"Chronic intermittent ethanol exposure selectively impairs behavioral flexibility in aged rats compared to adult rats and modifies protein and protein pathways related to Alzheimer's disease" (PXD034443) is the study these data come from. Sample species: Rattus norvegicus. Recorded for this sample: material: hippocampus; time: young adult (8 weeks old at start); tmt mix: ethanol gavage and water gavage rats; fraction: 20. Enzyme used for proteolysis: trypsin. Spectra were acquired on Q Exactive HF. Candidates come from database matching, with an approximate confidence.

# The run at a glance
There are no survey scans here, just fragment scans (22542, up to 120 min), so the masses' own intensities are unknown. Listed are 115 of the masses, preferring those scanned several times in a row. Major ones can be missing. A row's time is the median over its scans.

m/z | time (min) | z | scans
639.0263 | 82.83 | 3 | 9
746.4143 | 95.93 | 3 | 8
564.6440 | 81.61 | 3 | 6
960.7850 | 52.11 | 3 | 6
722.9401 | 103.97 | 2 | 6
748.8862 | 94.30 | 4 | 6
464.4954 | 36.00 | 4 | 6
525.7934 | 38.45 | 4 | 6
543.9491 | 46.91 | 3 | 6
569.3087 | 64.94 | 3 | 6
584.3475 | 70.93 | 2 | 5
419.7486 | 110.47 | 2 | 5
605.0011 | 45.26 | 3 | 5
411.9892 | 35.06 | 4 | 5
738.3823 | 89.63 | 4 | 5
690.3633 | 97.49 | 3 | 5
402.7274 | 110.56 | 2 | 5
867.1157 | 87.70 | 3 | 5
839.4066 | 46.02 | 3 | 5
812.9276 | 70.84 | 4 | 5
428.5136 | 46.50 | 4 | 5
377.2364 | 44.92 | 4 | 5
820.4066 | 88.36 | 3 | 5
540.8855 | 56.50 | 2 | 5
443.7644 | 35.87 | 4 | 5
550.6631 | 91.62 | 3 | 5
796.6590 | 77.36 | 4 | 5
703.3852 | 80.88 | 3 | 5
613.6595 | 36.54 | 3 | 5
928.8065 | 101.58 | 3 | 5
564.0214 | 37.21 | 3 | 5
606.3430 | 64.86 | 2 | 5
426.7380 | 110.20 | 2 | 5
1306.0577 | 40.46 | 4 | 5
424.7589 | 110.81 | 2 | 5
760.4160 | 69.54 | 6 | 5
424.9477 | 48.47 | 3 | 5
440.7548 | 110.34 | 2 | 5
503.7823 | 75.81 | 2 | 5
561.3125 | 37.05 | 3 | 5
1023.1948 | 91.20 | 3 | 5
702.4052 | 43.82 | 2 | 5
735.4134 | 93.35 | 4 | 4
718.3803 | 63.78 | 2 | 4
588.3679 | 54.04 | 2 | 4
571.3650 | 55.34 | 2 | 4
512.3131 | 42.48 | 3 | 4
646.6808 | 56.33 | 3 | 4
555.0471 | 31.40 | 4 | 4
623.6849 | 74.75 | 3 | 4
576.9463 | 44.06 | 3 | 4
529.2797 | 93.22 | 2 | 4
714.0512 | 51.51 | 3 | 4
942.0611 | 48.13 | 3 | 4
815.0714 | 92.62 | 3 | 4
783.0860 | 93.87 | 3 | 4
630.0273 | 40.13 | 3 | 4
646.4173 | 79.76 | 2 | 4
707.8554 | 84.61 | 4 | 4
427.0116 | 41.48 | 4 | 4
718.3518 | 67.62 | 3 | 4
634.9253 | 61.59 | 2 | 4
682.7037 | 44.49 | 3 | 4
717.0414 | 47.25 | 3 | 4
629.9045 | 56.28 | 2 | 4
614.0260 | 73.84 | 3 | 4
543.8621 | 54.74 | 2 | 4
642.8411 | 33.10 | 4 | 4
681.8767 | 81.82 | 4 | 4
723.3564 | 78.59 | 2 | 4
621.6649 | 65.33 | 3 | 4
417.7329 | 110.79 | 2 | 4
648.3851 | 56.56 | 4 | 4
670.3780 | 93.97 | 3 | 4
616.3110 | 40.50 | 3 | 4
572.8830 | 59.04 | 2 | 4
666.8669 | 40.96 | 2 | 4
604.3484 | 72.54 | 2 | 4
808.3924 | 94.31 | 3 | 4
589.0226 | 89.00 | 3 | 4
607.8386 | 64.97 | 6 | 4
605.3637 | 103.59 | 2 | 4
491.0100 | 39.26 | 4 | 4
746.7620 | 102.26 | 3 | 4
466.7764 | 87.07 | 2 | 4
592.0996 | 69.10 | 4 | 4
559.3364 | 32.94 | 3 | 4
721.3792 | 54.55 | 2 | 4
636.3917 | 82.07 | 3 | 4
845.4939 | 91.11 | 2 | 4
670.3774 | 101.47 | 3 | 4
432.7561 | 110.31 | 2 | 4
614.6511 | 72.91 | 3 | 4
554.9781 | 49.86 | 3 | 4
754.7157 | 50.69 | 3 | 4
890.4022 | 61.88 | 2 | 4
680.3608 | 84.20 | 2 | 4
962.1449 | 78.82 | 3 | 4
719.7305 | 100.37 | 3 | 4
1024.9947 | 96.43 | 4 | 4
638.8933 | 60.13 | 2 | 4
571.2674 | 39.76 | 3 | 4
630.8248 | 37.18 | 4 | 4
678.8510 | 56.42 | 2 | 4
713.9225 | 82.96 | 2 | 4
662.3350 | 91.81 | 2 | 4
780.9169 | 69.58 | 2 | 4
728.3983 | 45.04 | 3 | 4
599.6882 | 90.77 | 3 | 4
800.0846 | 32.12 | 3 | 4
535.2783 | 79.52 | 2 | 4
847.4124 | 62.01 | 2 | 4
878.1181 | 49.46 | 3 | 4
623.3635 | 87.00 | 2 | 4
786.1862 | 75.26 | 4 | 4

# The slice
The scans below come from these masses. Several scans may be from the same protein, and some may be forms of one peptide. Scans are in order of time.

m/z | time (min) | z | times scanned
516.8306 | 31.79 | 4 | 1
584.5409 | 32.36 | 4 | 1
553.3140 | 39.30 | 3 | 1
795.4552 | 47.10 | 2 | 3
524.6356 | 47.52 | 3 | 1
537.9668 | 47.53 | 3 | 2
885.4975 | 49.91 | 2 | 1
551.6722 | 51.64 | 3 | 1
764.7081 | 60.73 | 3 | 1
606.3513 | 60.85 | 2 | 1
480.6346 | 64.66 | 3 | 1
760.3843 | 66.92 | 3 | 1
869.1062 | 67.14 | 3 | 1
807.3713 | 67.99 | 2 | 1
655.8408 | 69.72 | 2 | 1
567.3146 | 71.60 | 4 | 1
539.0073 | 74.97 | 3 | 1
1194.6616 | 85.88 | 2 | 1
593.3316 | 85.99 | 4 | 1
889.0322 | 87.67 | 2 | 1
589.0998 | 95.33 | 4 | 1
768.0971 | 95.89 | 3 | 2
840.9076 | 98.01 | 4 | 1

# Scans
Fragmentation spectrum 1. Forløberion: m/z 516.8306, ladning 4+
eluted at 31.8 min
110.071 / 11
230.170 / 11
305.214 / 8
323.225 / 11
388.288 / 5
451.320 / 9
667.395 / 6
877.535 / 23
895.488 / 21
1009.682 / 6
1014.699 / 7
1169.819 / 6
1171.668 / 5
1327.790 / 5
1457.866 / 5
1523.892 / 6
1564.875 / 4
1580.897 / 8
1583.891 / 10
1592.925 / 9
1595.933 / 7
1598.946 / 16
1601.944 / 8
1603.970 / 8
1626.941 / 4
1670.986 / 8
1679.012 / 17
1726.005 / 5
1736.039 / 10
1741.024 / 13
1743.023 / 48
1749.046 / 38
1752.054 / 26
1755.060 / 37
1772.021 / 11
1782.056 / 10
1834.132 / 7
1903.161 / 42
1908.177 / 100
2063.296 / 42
Best match: (+304.21)-K(+304.21)K(+304.21)PMSEK(+304.21), fairly confident, 90%
Source protein: Mitochondrial poly(A) polymerase (Mtpap, D3ZPN5)
Peak identities: 895.49 = y5 | 451.32 = y1 | 305.21 = whole tag | 667.40 = y3 | 1169.82 = b2 | 1327.79 = y6

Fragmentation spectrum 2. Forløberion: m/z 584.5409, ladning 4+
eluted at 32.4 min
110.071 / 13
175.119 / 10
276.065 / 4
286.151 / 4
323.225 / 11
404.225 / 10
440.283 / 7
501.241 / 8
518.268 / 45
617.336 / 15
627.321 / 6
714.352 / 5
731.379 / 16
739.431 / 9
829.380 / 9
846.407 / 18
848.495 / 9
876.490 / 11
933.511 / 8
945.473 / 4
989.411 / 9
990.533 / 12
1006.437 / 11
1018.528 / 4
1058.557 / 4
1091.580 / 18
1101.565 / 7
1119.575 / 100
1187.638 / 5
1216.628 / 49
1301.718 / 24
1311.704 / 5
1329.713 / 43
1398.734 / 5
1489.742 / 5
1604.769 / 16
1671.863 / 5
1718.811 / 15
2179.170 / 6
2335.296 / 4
Best match: (+304.21)-TGIYHGGEPLC(+57.02)DNVNTQR, confident, 99%
Source protein: Phosphatidylinositol 4,5-bisphosphate 3-kinase catalytic subunit alpha isoform (Pik3ca, A0A0G2K344)
Peak identities: 1119.58 = b8 | 1216.63 = b9 | 518.27 = y4 | 1329.71 = b10 | 1301.72 = a10 | 1091.58 = a8 | 846.41 = y7 | 731.38 = y6 | 1604.77 = b12 | 617.34 = y5 | 1718.81 = b13 | 110.07 = imm(H) | 990.53 = b7 | 1006.44 = y8 | 876.49 = b5 | 175.12 = y1 | 404.23 = y3 | 739.43 = b4 | 829.38 = y7-NH3 | 989.41 = y8-NH3 | 848.50 = a5 | 933.51 = b6 | 501.24 = y4-NH3 | 1101.57 = b8-H2O | 1489.74 = b11 | 714.35 = y6-NH3 | 1311.70 = b10-H2O | 276.07 = int C(+57.02)D | 286.15 = y2-NH3

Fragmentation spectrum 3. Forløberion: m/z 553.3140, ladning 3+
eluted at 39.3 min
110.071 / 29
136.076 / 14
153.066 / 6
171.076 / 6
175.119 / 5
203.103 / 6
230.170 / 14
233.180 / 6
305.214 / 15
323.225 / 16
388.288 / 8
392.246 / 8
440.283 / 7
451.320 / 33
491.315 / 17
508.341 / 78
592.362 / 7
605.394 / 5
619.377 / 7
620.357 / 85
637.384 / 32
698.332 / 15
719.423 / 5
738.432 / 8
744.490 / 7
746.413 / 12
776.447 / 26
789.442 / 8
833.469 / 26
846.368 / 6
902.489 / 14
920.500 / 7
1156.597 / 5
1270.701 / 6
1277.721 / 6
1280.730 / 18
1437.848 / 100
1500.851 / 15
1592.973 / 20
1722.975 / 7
Best match: (+304.21)-SVEVGGSTEGK(+304.21), confident, 99%
Source protein: Solute carrier family 23 member 2 (Slc23a2, Q9WTW8)
Peak identities: 620.36 = b3 | 508.34 = y2 | 451.32 = y1 | 637.38 = y3 | 833.47 = b6 | 776.45 = b5 | 491.32 = b2 | 305.21 = whole tag | 902.49 = b7-H2O | 392.25 = b1 | 738.43 = y4 | 920.50 = b7 | 619.38 = y3-H2O | 592.36 = a3 | 719.42 = b4

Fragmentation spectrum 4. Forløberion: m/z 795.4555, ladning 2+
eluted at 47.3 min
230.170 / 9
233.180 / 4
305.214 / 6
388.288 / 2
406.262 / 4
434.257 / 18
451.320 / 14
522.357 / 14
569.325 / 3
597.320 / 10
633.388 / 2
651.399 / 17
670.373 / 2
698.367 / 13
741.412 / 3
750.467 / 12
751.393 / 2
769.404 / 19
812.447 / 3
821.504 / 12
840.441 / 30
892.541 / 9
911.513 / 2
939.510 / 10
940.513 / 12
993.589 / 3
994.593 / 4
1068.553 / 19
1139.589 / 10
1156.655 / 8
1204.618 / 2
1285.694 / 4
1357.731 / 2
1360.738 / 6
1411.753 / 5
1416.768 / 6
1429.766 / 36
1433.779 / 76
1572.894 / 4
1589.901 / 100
Best match: (+304.21)-EYTAAVEAK(+304.21), confident, 99%
Source protein: Prohibitin-2 (Phb2, Q5XIH7)
Peak identities: 1589.90 = precursor | 840.44 = b5 | 769.40 = b4 | 1068.55 = b7 | 434.26 = b1 | 651.40 = y3 | 522.36 = y2 | 451.32 = y1 | 698.37 = b3 | 940.51 = b6 13C | 821.50 = y5 | 750.47 = y4 | 939.51 = b6 | 597.32 = b2 | 1139.59 = b8 | 892.54 = y6 | 1156.66 = y8 | 305.21 = whole tag | 406.26 = a1 | 993.59 = y7 | 569.33 = a2 | 741.41 = a4 | 812.45 = a5 | 911.51 = a6 | 751.39 = b4-H2O | 633.39 = y3-H2O | 670.37 = a3

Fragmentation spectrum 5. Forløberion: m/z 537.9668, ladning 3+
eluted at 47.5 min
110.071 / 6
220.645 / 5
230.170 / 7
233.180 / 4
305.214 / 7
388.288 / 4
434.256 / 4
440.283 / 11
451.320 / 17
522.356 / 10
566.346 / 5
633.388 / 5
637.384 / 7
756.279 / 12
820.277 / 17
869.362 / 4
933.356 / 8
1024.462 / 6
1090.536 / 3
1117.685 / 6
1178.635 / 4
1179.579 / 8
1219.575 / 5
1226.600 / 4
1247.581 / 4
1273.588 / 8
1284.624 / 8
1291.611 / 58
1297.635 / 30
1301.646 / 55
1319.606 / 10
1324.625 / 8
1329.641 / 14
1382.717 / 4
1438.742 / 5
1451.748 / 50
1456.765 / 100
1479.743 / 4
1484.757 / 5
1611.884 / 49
Best match: not identified

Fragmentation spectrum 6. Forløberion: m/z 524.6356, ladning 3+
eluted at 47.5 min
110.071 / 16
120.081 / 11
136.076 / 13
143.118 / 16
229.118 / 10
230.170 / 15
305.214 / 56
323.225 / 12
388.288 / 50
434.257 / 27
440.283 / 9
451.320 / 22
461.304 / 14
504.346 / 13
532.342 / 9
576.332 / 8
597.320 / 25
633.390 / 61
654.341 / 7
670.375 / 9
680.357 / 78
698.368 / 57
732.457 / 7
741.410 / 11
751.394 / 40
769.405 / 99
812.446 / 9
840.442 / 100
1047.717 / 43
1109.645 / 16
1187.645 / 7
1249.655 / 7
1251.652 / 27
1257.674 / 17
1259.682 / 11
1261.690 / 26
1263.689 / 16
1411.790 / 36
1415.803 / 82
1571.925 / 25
Against scan 4, the neutral mass is about 18.01 Da lighter. Shared peaks include scan 4's b1, b2, b3, b4, b5 and y1. Moved by the same mass: scan 4's y3 to 633.39, y4 to 732.46.
Best match: (+304.21)-EYTAAVE(-18.01)AK(+304.21), tentative, 55%
Source protein: Prohibitin-2 (Phb2, Q5XIH7), if the peptide is right
Peak identities: 840.44 = b5 | 769.41 = b4 | 680.36 = b3-H2O | 633.39 = y3 | 698.37 = b3 | 305.21 = whole tag | 751.39 = b4-H2O | 434.26 = b1 | 597.32 = b2 | 451.32 = y1 | 504.35 = y2-H2O | 136.08 = imm(Y) | 741.41 = a4 | 812.45 = a5 | 670.38 = a3 | 732.46 = y4

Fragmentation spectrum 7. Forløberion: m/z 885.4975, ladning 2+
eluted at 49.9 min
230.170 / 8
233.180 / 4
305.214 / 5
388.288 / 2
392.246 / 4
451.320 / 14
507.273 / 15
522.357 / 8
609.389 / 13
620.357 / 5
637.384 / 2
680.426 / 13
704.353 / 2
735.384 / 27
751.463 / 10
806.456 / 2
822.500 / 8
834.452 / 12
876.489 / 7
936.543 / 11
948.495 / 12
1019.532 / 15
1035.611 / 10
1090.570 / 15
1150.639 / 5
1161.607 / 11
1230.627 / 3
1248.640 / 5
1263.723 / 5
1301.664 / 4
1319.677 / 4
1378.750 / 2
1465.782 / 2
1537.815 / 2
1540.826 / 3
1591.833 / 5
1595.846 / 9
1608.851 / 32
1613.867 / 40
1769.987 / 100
Best match: (+304.21)-SDIDVNAAASAK(+304.21), confident, 99%
Source protein: Cytoplasmic linker associated protein 1 (Clasp1, F1LNQ9)
Peak identities: 1769.99 = precursor | 735.38 = b4 | 507.27 = b2 | 1090.57 = b8 | 1019.53 = b7 | 451.32 = y1 | 609.39 = y3 | 680.43 = y4 | 948.50 = b6 | 834.45 = b5 | 1161.61 = b9 | 936.54 = y7 | 751.46 = y5 | 1035.61 = y8 | 522.36 = y2 | 822.50 = y6 | 876.49 = precursor-H2O²⁺ | 1150.64 = y9 | 620.36 = b3 | 1248.64 = b10 | 305.21 = whole tag | 1263.72 = y10 | 1301.66 = b11-H2O | 392.25 = b1 | 1319.68 = b11 | 1230.63 = b10-H2O | 1378.75 = y11 | 806.46 = a5

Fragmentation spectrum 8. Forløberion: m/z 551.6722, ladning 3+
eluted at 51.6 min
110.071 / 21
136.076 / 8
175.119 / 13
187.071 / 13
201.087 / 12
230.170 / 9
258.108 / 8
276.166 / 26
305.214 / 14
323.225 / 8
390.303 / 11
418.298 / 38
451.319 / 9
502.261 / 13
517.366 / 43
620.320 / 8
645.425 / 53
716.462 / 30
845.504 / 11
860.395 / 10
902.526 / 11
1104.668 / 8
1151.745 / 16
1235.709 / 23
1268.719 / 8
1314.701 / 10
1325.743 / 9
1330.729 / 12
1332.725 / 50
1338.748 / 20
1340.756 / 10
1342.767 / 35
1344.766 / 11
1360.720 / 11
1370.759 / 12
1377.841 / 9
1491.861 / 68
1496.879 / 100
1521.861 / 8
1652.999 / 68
Best match: (+304.21)-IMGLK(+304.21)PETR, confident, 99%
Source protein: Neural cell adhesion molecule 1 (Ncam1, P13596)
Peak identities: 1653.00 = precursor | 418.30 = b1 | 276.17 = y2 | 1235.71 = y8 | 1151.75 = b5 | 305.21 = whole tag | 175.12 = y1 | 502.26 = y4 | 390.30 = a1 | 1377.84 = b7 | 1104.67 = y7

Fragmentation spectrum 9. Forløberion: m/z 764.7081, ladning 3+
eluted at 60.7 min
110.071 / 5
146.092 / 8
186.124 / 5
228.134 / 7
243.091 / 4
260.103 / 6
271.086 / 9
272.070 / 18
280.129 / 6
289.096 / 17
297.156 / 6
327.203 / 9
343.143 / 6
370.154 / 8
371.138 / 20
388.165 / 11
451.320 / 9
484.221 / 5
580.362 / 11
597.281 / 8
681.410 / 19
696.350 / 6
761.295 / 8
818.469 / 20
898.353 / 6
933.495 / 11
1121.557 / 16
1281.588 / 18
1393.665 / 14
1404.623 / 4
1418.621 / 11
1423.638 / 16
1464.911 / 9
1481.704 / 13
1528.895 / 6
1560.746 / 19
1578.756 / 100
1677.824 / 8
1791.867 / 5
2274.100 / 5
Best match: QC(+57.02)VINVPSLC(+57.02)GMDHTEK(+304.21), confident, 99%
Source protein: Protein kinase C alpha type (Prkca, P05696)
Peak identities: 1578.76 = y11 | 818.47 = y4 | 371.14 = b3-NH3 | 1560.75 = y11-H2O | 681.41 = y3 | 1281.59 = y8 | 272.07 = b2-NH3 | 289.10 = b2 | 1121.56 = y7 | 1481.70 = y10 | 933.50 = y5 | 580.36 = y2 | 388.17 = b3 | 451.32 = y1 | 271.09 = b2-H2O | 327.20 = int VIN | 1677.82 = y12 | 370.15 = b3-H2O | 597.28 = b5-H2O | 228.13 = int IN | 696.35 = b6-H2O | 1791.87 = y13 | 484.22 = b4-NH3 | 110.07 = imm(H)

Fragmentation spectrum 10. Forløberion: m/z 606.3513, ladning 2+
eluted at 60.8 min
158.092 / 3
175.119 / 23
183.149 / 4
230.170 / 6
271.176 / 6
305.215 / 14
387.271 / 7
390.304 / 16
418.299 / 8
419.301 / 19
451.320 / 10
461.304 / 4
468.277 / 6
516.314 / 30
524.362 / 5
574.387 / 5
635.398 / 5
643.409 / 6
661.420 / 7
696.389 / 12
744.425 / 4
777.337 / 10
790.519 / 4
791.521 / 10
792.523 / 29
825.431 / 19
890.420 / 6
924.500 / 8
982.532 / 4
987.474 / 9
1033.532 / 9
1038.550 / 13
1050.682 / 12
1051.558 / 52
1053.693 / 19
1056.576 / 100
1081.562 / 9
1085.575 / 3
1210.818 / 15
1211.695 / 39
Best match: (+304.21)-YIDEVIR, confident, 99%
Source protein: Voltage-dependent calcium channel subunit alpha-2/delta-2 (Cacna2d2, Q8CFG6)
Peak identities: 1211.70 = precursor | 516.31 = y4 | 175.12 = y1 | 825.43 = b4 | 305.22 = whole tag | 696.39 = b3 | 924.50 = b5 | 387.27 = y3 | 468.28 = b1 | 271.18 = y2-NH3 | 744.43 = y6 | 158.09 = y1-NH3

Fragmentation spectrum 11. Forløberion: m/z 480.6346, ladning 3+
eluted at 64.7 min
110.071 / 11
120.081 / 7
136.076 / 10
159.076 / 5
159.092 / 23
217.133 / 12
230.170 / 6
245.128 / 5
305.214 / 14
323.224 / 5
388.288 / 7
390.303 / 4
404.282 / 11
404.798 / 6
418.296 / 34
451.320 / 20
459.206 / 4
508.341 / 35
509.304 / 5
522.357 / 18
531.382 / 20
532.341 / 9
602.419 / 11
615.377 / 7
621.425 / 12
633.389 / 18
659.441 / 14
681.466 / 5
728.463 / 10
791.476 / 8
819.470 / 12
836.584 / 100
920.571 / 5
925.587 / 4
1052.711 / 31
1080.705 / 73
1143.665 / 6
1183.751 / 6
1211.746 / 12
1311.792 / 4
Best match: (+304.21)-LIAGC(+57.02)IGK(+304.21), fairly confident, 90%
Peak identities: 508.34 = y2 | 418.30 = b1 | 531.38 = b2 | 451.32 = y1 | 305.21 = whole tag | 659.44 = b4 | 621.43 = y3 | 819.47 = b5 | 602.42 = b3 | 791.48 = a5 | 390.30 = a1

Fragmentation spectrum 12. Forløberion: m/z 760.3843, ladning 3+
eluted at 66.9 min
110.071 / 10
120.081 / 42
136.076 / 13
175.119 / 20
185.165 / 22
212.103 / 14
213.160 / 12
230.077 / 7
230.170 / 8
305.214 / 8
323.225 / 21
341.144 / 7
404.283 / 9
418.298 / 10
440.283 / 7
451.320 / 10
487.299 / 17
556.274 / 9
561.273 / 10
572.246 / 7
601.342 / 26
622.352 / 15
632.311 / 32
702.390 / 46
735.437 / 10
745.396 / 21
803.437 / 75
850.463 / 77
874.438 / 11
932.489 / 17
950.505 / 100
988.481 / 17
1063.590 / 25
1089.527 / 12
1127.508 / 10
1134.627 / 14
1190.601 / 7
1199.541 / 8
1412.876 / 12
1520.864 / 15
Best match: IVNDNPYGNGTAIFTTNGAIAR, fairly confident, 90%
Source protein: Methylmalonate-semialdehyde/malonate-semialdehyde dehydrogenase [acylating], mitochondrial (Aldh6a1, Q02253)
Peak identities: 950.51 = y9 | 803.44 = y8 | 702.39 = y7 | 120.08 = imm(F) | 601.34 = y6 | 1063.59 = y10 | 185.17 = a2 | 175.12 = y1 | 487.30 = y5 | 932.49 = y9-H2O | 1134.63 = y11 | 212.10 = int NP | 136.08 = imm(Y) | 213.16 = b2 | 1127.51 = b11-H2O | 556.27 = b5 | 1199.54 = b12-NH3 | 230.08 = int ND

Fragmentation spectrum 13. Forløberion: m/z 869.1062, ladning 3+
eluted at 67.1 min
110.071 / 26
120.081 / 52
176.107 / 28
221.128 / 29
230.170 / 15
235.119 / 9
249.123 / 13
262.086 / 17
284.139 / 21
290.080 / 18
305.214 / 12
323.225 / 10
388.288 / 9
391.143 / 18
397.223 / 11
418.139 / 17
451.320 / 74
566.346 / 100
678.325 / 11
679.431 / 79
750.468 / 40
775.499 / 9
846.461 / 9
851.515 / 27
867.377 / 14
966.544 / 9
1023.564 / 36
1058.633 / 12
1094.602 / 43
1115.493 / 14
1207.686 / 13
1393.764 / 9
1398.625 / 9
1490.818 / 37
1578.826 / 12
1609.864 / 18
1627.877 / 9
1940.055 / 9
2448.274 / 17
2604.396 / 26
Best match: FTC(+57.02)EQALQHPWIAGDTALDK(+304.21), confident, 99%
Source protein: Calcium/calmodulin-dependent protein kinase type 1 (Camk1, Q63450)
Peak identities: 566.35 = y2 | 679.43 = y3 | 451.32 = y1 | 120.08 = imm(F) | 1094.60 = y8 | 750.47 = y4 | 1490.82 = y11 | 1023.56 = y7 | 221.13 = a2 | 851.52 = y5 | 110.07 = imm(H) | 284.14 = int PW | 1609.86 = y12-H2O | 290.08 = int C(+57.02)E | 391.14 = b3-H2O | 262.09 = int TC(+57.02) | 418.14 = int C(+57.02)EQ | 1115.49 = b9 | 1207.69 = y9 | 249.12 = b2 | 305.21 = whole tag | 397.22 = int PWI | 1940.06 = y15 | 235.12 = int HP | 966.54 = y6 | 1627.88 = y12 | 1393.76 = y10 | 1398.63 = b11

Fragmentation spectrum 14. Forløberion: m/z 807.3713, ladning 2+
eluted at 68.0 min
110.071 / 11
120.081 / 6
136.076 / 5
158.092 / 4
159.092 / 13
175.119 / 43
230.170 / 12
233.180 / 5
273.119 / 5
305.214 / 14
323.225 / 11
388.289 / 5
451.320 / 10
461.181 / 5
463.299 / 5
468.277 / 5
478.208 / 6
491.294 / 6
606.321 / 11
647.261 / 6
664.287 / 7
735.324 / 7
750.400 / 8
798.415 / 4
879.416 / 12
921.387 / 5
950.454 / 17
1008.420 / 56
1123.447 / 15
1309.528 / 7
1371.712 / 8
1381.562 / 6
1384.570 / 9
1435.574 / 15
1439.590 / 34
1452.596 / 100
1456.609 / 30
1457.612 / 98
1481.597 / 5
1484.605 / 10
Best match: (+304.21)-WDSDAAWGMDR, confident, 99%
Source protein: ADP-ribosylation factor GTPase-activating protein 2 (Arfgap2, Q3MID3)
Peak identities: 1008.42 = y9 | 175.12 = y1 | 950.45 = b6 | 1123.45 = y10 | 305.21 = whole tag | 159.09 = imm(W) | 879.42 = b5 | 606.32 = b2 | 664.29 = y5 | 735.32 = y6 | 647.26 = y5-NH3 | 478.21 = y4 | 491.29 = b1 | 921.39 = y8 | 461.18 = y4-NH3 | 273.12 = y2-NH3 | 463.30 = a1 | 158.09 = y1-NH3

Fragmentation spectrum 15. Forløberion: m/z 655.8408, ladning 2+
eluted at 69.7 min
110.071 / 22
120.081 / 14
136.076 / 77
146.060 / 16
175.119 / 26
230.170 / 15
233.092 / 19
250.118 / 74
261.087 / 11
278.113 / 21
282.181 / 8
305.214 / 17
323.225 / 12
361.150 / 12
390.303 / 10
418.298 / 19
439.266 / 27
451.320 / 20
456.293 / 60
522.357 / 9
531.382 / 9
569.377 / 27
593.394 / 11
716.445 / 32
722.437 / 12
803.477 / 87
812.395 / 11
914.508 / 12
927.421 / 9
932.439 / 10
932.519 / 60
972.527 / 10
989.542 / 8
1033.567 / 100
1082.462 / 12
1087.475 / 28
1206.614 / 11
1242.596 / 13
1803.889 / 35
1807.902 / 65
Best match: not identified

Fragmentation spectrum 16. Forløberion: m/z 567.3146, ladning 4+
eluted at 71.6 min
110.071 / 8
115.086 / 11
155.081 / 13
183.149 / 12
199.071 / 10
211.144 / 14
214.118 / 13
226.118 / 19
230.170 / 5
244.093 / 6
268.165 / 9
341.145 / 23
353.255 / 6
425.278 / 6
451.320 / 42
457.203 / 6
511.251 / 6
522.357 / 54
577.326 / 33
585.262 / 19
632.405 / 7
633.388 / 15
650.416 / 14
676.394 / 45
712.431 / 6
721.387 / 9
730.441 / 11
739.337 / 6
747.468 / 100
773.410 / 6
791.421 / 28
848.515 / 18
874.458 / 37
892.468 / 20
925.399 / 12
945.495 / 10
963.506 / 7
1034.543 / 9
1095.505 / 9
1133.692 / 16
Best match: VNAGDQPGADLGPLITPQAK(+304.21), confident, 99%
Source protein: Methylmalonate-semialdehyde/malonate-semialdehyde dehydrogenase [acylating], mitochondrial (Aldh6a1, Q02253)
Peak identities: 747.47 = y4 | 522.36 = y2 | 451.32 = y1 | 341.15 = int DQP | 585.26 = b6 | 226.12 = int QP | 848.52 = y5 | 633.39 = y3-NH3 | 211.14 = int PL | 650.42 = y3 | 155.08 = int PG | 214.12 = b2 | 183.15 = int PL-CO | 925.40 = b10 | 730.44 = y4-NH3 | 268.17 = int LGP | 1095.51 = b12 | 632.41 = y3-H2O | 244.09 = int DQ | 511.25 = int PGADLG | 457.20 = b5 | 739.34 = b8 | 425.28 = int PLIT

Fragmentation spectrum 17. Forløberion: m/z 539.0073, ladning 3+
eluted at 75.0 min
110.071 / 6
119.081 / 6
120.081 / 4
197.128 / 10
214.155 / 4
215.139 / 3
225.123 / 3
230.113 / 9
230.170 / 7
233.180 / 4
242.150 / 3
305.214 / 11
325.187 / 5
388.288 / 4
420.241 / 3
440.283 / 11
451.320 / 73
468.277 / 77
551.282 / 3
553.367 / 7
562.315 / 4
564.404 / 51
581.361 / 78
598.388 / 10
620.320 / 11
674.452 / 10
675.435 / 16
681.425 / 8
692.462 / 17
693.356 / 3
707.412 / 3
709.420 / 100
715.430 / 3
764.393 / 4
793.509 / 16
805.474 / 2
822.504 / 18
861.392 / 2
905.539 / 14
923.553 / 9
Best match: (+304.21)-YIQLTQLK(+304.21), confident, 99%
Source protein: Tetratricopeptide repeat domain 9B (Ttc9b, D3ZTK0)
Peak identities: 709.42 = b3 | 581.36 = b2 | 468.28 = b1 | 451.32 = y1 | 564.40 = y2 | 822.50 = b4 | 692.46 = y3 | 675.44 = y3-NH3 | 793.51 = y4 | 905.54 = b5-H2O | 440.28 = a1 | 305.21 = whole tag | 197.13 = int LT-H2O | 674.45 = y3-H2O | 923.55 = b5 | 230.11 = int TQ | 681.43 = a3 | 553.37 = a2 | 214.16 = int IQ-CO | 242.15 = int IQ | 215.14 = int LT | 805.47 = b4-NH3

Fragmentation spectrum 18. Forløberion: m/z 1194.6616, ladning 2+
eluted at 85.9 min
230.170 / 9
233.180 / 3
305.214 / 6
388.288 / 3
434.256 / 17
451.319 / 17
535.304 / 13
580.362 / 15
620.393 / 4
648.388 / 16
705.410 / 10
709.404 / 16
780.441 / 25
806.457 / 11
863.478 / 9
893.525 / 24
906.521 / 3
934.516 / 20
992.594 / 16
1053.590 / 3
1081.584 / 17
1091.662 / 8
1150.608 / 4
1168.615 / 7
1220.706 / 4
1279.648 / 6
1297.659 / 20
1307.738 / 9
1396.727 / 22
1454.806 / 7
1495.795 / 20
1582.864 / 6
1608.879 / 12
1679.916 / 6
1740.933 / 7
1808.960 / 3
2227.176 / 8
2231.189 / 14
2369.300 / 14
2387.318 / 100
Best match: (+304.21)-ETLGTGAFSEVVLAEEK(+304.21), confident, 99%
Source protein: a variant or close relative of Calcium/calmodulin-dependent protein kinase type 1 (Camk1, Q63450)
Peak identities: 780.44 = y4 | 893.53 = y5 | 1396.73 = b11 | 1495.80 = b12 | 934.52 = b7 | 1297.66 = b10 | 434.26 = b1 | 451.32 = y1 | 1081.58 = b8 | 709.40 = y3 | 648.39 = b3 | 992.59 = y6 | 580.36 = y2 | 535.30 = b2 | 1608.88 = b13 | 806.46 = b5 | 705.41 = b4 | 1307.74 = y9 | 863.48 = b6 | 1091.66 = y7 | 1740.93 = y14 | 1168.62 = b9 | 1454.81 = y10 | 1279.65 = b10-H2O | 305.21 = whole tag | 1582.86 = y12 | 1679.92 = b14 | 620.39 = a3 | 1220.71 = y8 | 1150.61 = b9-H2O | 1808.96 = b15 | 906.52 = a7 | 1053.59 = a8

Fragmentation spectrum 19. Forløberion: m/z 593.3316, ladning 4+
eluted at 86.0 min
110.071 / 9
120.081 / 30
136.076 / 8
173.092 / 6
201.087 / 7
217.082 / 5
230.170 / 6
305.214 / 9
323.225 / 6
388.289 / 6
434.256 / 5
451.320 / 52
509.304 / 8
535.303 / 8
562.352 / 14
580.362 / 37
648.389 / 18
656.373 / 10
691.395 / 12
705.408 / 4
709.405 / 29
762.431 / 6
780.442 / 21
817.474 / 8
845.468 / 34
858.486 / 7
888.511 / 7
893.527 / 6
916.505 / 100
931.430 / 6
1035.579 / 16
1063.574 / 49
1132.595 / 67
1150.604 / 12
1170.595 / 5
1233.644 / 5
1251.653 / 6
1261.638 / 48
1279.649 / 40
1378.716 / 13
Compared with scan 18, this peptide measures about 18.01 Da lighter. The peaks in common include that scan's b2, b3, b4, y1, y2, y3, y4 and y5. Moved by the same mass: that scan's b6 to 845.47, b7 to 916.51, b8 to 1063.57, b9 to 1150.60, b10 to 1279.65.
Best match: (+304.21)-ETLGT(-18.01)GAFSEVVLAEEK(+304.21), fairly confident, 85%
Source protein: a variant or close relative of Calcium/calmodulin-dependent protein kinase type 1 (Camk1, Q63450)
Peak identities: 916.51 = b7 | 1132.60 = b9-H2O | 451.32 = y1 | 1063.57 = b8 | 1261.64 = b10-H2O | 1279.65 = b10 | 580.36 = y2 | 845.47 = b6 | 120.08 = imm(F) | 709.41 = y3 | 780.44 = y4 | 648.39 = b3 | 1035.58 = a8 | 562.35 = y2-H2O | 1378.72 = b11 | 691.40 = y3-H2O | 1150.60 = b9 | 305.21 = whole tag | 535.30 = b2 | 817.47 = a6 | 201.09 = int AE | 888.51 = a7 | 762.43 = y4-H2O | 173.09 = int AE-CO | 893.53 = y5 | 1251.65 = a10 | 217.08 = int SE | 434.26 = b1 | 705.41 = b4

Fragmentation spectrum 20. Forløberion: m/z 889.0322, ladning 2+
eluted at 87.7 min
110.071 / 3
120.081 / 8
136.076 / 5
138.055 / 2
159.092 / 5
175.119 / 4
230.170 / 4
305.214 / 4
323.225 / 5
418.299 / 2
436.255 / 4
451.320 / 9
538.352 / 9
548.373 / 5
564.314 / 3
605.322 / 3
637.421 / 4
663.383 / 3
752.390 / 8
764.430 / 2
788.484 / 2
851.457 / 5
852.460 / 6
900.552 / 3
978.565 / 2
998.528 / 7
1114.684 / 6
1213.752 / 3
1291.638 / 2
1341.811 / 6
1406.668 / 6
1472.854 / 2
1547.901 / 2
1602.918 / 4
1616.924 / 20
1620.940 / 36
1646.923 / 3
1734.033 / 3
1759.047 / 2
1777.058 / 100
Best match: (+304.21)-MQVTITLTSPIIR, fairly confident, 90%
Source protein: Zinc finger RNA-binding protein (Zfr, Q562A2)
Peak identities: 1777.06 = precursor | 1341.81 = y12 | 1114.68 = y10 | 305.21 = whole tag | 436.26 = b1 | 175.12 = y1 | 564.31 = b2 | 1213.75 = y11 | 663.38 = b3 | 900.55 = y8 | 764.43 = b4 | 978.57 = b6
Likely co-fragmented peptide: (+304.21)-GDQFVFYEDWGETM(+15.99)VSK(+304.21) (3+), giving 451.32 = y1 | 538.35 = y2 | 605.32 = b3 | 637.42 = y3 | 752.39 = b4 | 851.46 = b5 | 998.53 = b6

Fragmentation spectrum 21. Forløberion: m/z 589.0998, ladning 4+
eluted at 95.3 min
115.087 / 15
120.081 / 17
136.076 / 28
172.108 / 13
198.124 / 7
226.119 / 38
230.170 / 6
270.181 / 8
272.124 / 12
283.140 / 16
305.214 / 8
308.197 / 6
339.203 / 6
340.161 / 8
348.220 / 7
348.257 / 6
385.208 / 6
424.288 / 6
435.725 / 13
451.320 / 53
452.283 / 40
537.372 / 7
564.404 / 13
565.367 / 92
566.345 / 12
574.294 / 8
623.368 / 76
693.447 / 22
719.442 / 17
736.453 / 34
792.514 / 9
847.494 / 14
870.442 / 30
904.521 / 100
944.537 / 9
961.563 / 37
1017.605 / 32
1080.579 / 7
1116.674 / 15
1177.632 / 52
Best match: (+304.21)-FLPGQGLVLYPQIGDK(+304.21), confident, 99%
Source protein: Ephrin-B2 (Efnb2, A6IWT6)
Peak identities: 904.52 = b6 | 565.37 = b2 | 623.37 = y3 | 451.32 = y1 | 452.28 = b1 | 226.12 = int PQ | 961.56 = y6 | 736.45 = y4 | 1017.61 = b7 | 136.08 = imm(Y) | 120.08 = imm(F) | 719.44 = b4 | 283.14 = int PGQ | 1116.67 = b8 | 847.49 = b5 | 566.35 = y2 | 944.54 = y6-NH3 | 340.16 = int PGQG | 305.21 = whole tag | 270.18 = int GLV | 537.37 = a2 | 198.12 = int PQ-CO | 339.20 = int PQI | 424.29 = a1

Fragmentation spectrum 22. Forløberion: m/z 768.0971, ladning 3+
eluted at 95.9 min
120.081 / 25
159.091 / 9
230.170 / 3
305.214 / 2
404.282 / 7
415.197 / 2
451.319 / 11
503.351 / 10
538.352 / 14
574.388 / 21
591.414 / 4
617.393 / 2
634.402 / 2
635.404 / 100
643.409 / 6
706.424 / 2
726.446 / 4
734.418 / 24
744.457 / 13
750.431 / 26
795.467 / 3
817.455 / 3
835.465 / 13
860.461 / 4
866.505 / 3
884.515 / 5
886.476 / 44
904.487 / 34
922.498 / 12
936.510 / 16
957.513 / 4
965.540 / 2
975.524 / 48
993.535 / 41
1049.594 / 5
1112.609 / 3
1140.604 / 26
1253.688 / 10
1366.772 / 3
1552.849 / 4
Best match: (+304.21)-VVAC(+57.02)TSAFLLWDPSK(+304.21), confident, 99%
Source protein: Flavin reductase (NADPH) (Blvrb, A0A8I5ZUN1)
Peak identities: 635.40 = y3 | 975.52 = b7-H2O | 993.54 = b7 | 904.49 = b6-H2O | 1140.60 = b8 | 750.43 = y4 | 120.08 = imm(F) | 734.42 = b4 | 574.39 = b3 | 936.51 = y5 | 538.35 = y2 | 835.47 = b5 | 922.50 = b6 | 451.32 = y1 | 1253.69 = b9 | 503.35 = b2 | 159.09 = imm(W) | 404.28 = b1 | 1049.59 = y6 | 1552.85 = b11 | 817.46 = b5-H2O | 1112.61 = a8 | 1366.77 = b10 | 617.39 = y3-H2O | 305.21 = whole tag | 706.42 = a4 | 415.20 = int LWD | 965.54 = a7

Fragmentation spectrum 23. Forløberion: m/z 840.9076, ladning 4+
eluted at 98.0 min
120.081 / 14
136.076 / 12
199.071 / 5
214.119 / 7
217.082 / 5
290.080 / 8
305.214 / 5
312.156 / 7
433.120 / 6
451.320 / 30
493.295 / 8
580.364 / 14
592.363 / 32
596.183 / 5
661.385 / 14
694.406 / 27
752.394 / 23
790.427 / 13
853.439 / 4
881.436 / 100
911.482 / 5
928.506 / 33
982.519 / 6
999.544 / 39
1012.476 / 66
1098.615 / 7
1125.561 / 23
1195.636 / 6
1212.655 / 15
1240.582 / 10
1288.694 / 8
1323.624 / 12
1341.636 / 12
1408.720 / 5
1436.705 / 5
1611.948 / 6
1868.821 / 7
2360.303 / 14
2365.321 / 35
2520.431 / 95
Best match: (+304.21)-TSVC(+57.02)EMLDTLSDDDYVNVASFNEK(+304.21), confident, 99%
Source protein: Voltage-dependent calcium channel subunit alpha-2/delta-2 (Cacna2d2, Q8CFG6)
Peak identities: 881.44 = b5 | 1012.48 = b6 | 999.54 = y6 | 928.51 = y5 | 592.36 = b3 | 451.32 = y1 | 694.41 = y3 | 1125.56 = b7 | 752.39 = b4 | 1212.66 = y8 | 120.08 = imm(F) | 580.36 = y2 | 1341.64 = b9 | 136.08 = imm(Y) | 1323.62 = b9-H2O | 1240.58 = b8 | 290.08 = int C(+57.02)E | 493.30 = b2 | 1868.82 = b14-H2O | 1098.62 = y7 | 214.12 = int VN | 433.12 = int SDDD | 1195.64 = y8-NH3 | 982.52 = y6-NH3 | 305.21 = whole tag | 911.48 = y5-NH3 | 199.07 = int DT-H2O | 217.08 = int DT | 1436.71 = b10-H2O | 853.44 = a5

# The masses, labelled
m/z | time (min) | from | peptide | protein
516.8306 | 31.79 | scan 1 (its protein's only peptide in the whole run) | (+304.21)-K(+304.21)K(+304.21)PMSEK(+304.21) | Mtpap (rests on one peptide)
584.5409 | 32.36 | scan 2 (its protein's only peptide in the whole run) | (+304.21)-TGIYHGGEPLC(+57.02)DNVNTQR | Pik3ca (rests on one peptide)
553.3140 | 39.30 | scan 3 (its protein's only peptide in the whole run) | (+304.21)-SVEVGGSTEGK(+304.21) | Slc23a2 (rests on one peptide)
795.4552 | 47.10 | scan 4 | (+304.21)-EYTAAVEAK(+304.21) | Phb2
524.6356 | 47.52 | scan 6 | (+304.21)-EYTAAVE(-18.01)AK(+304.21) (uncertain) | Phb2, if the peptide is right
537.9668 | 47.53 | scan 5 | unlabelled | -
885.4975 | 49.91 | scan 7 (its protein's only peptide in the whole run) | (+304.21)-SDIDVNAAASAK(+304.21) | Clasp1 (rests on one peptide)
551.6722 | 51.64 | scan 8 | (+304.21)-IMGLK(+304.21)PETR | Ncam1
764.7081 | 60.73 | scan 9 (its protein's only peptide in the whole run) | QC(+57.02)VINVPSLC(+57.02)GMDHTEK(+304.21) | Prkca (rests on one peptide)
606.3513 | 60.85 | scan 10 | (+304.21)-YIDEVIR | Cacna2d2
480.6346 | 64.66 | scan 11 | (+304.21)-LIAGC(+57.02)IGK(+304.21) | -
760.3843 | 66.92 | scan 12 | IVNDNPYGNGTAIFTTNGAIAR | Aldh6a1
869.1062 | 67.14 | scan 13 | FTC(+57.02)EQALQHPWIAGDTALDK(+304.21) | Camk1
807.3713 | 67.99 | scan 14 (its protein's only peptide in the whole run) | (+304.21)-WDSDAAWGMDR | Arfgap2 (rests on one peptide)
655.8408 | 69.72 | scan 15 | unlabelled | -
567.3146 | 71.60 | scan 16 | VNAGDQPGADLGPLITPQAK(+304.21) | Aldh6a1
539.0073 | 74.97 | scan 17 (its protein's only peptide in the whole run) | (+304.21)-YIQLTQLK(+304.21) | Ttc9b (rests on one peptide)
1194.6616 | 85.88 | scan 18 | (+304.21)-ETLGTGAFSEVVLAEEK(+304.21) | a variant or close relative of Camk1
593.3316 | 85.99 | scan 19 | (+304.21)-ETLGT(-18.01)GAFSEVVLAEEK(+304.21) | a variant or close relative of Camk1
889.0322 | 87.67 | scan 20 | (+304.21)-MQVTITLTSPIIR | Zfr
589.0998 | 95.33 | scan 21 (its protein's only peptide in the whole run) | (+304.21)-FLPGQGLVLYPQIGDK(+304.21) | Efnb2 (rests on one peptide)
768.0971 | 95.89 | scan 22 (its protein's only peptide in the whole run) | (+304.21)-VVAC(+57.02)TSAFLLWDPSK(+304.21) | Blvrb (rests on one peptide)
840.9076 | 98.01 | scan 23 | (+304.21)-TSVC(+57.02)EMLDTLSDDDYVNVASFNEK(+304.21) | Cacna2d2

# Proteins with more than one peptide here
- Scans 10 and 23: 2 peptides of Voltage-dependent calcium channel subunit alpha-2/delta-2 (Cacna2d2, Q8CFG6). These scans cover residues 315-338 and 620-626 of its 1157 residues.
- Scans 12 and 16: 2 peptides of Methylmalonate-semialdehyde/malonate-semialdehyde dehydrogenase [acylating], mitochondrial (Aldh6a1, Q02253). These scans cover residues 345-364 and 437-458 of its 535 residues.
- Scans 13, 18 and 19: 2 peptides of Calcium/calmodulin-dependent protein kinase type 1 (Camk1, Q63450) or of its close relatives.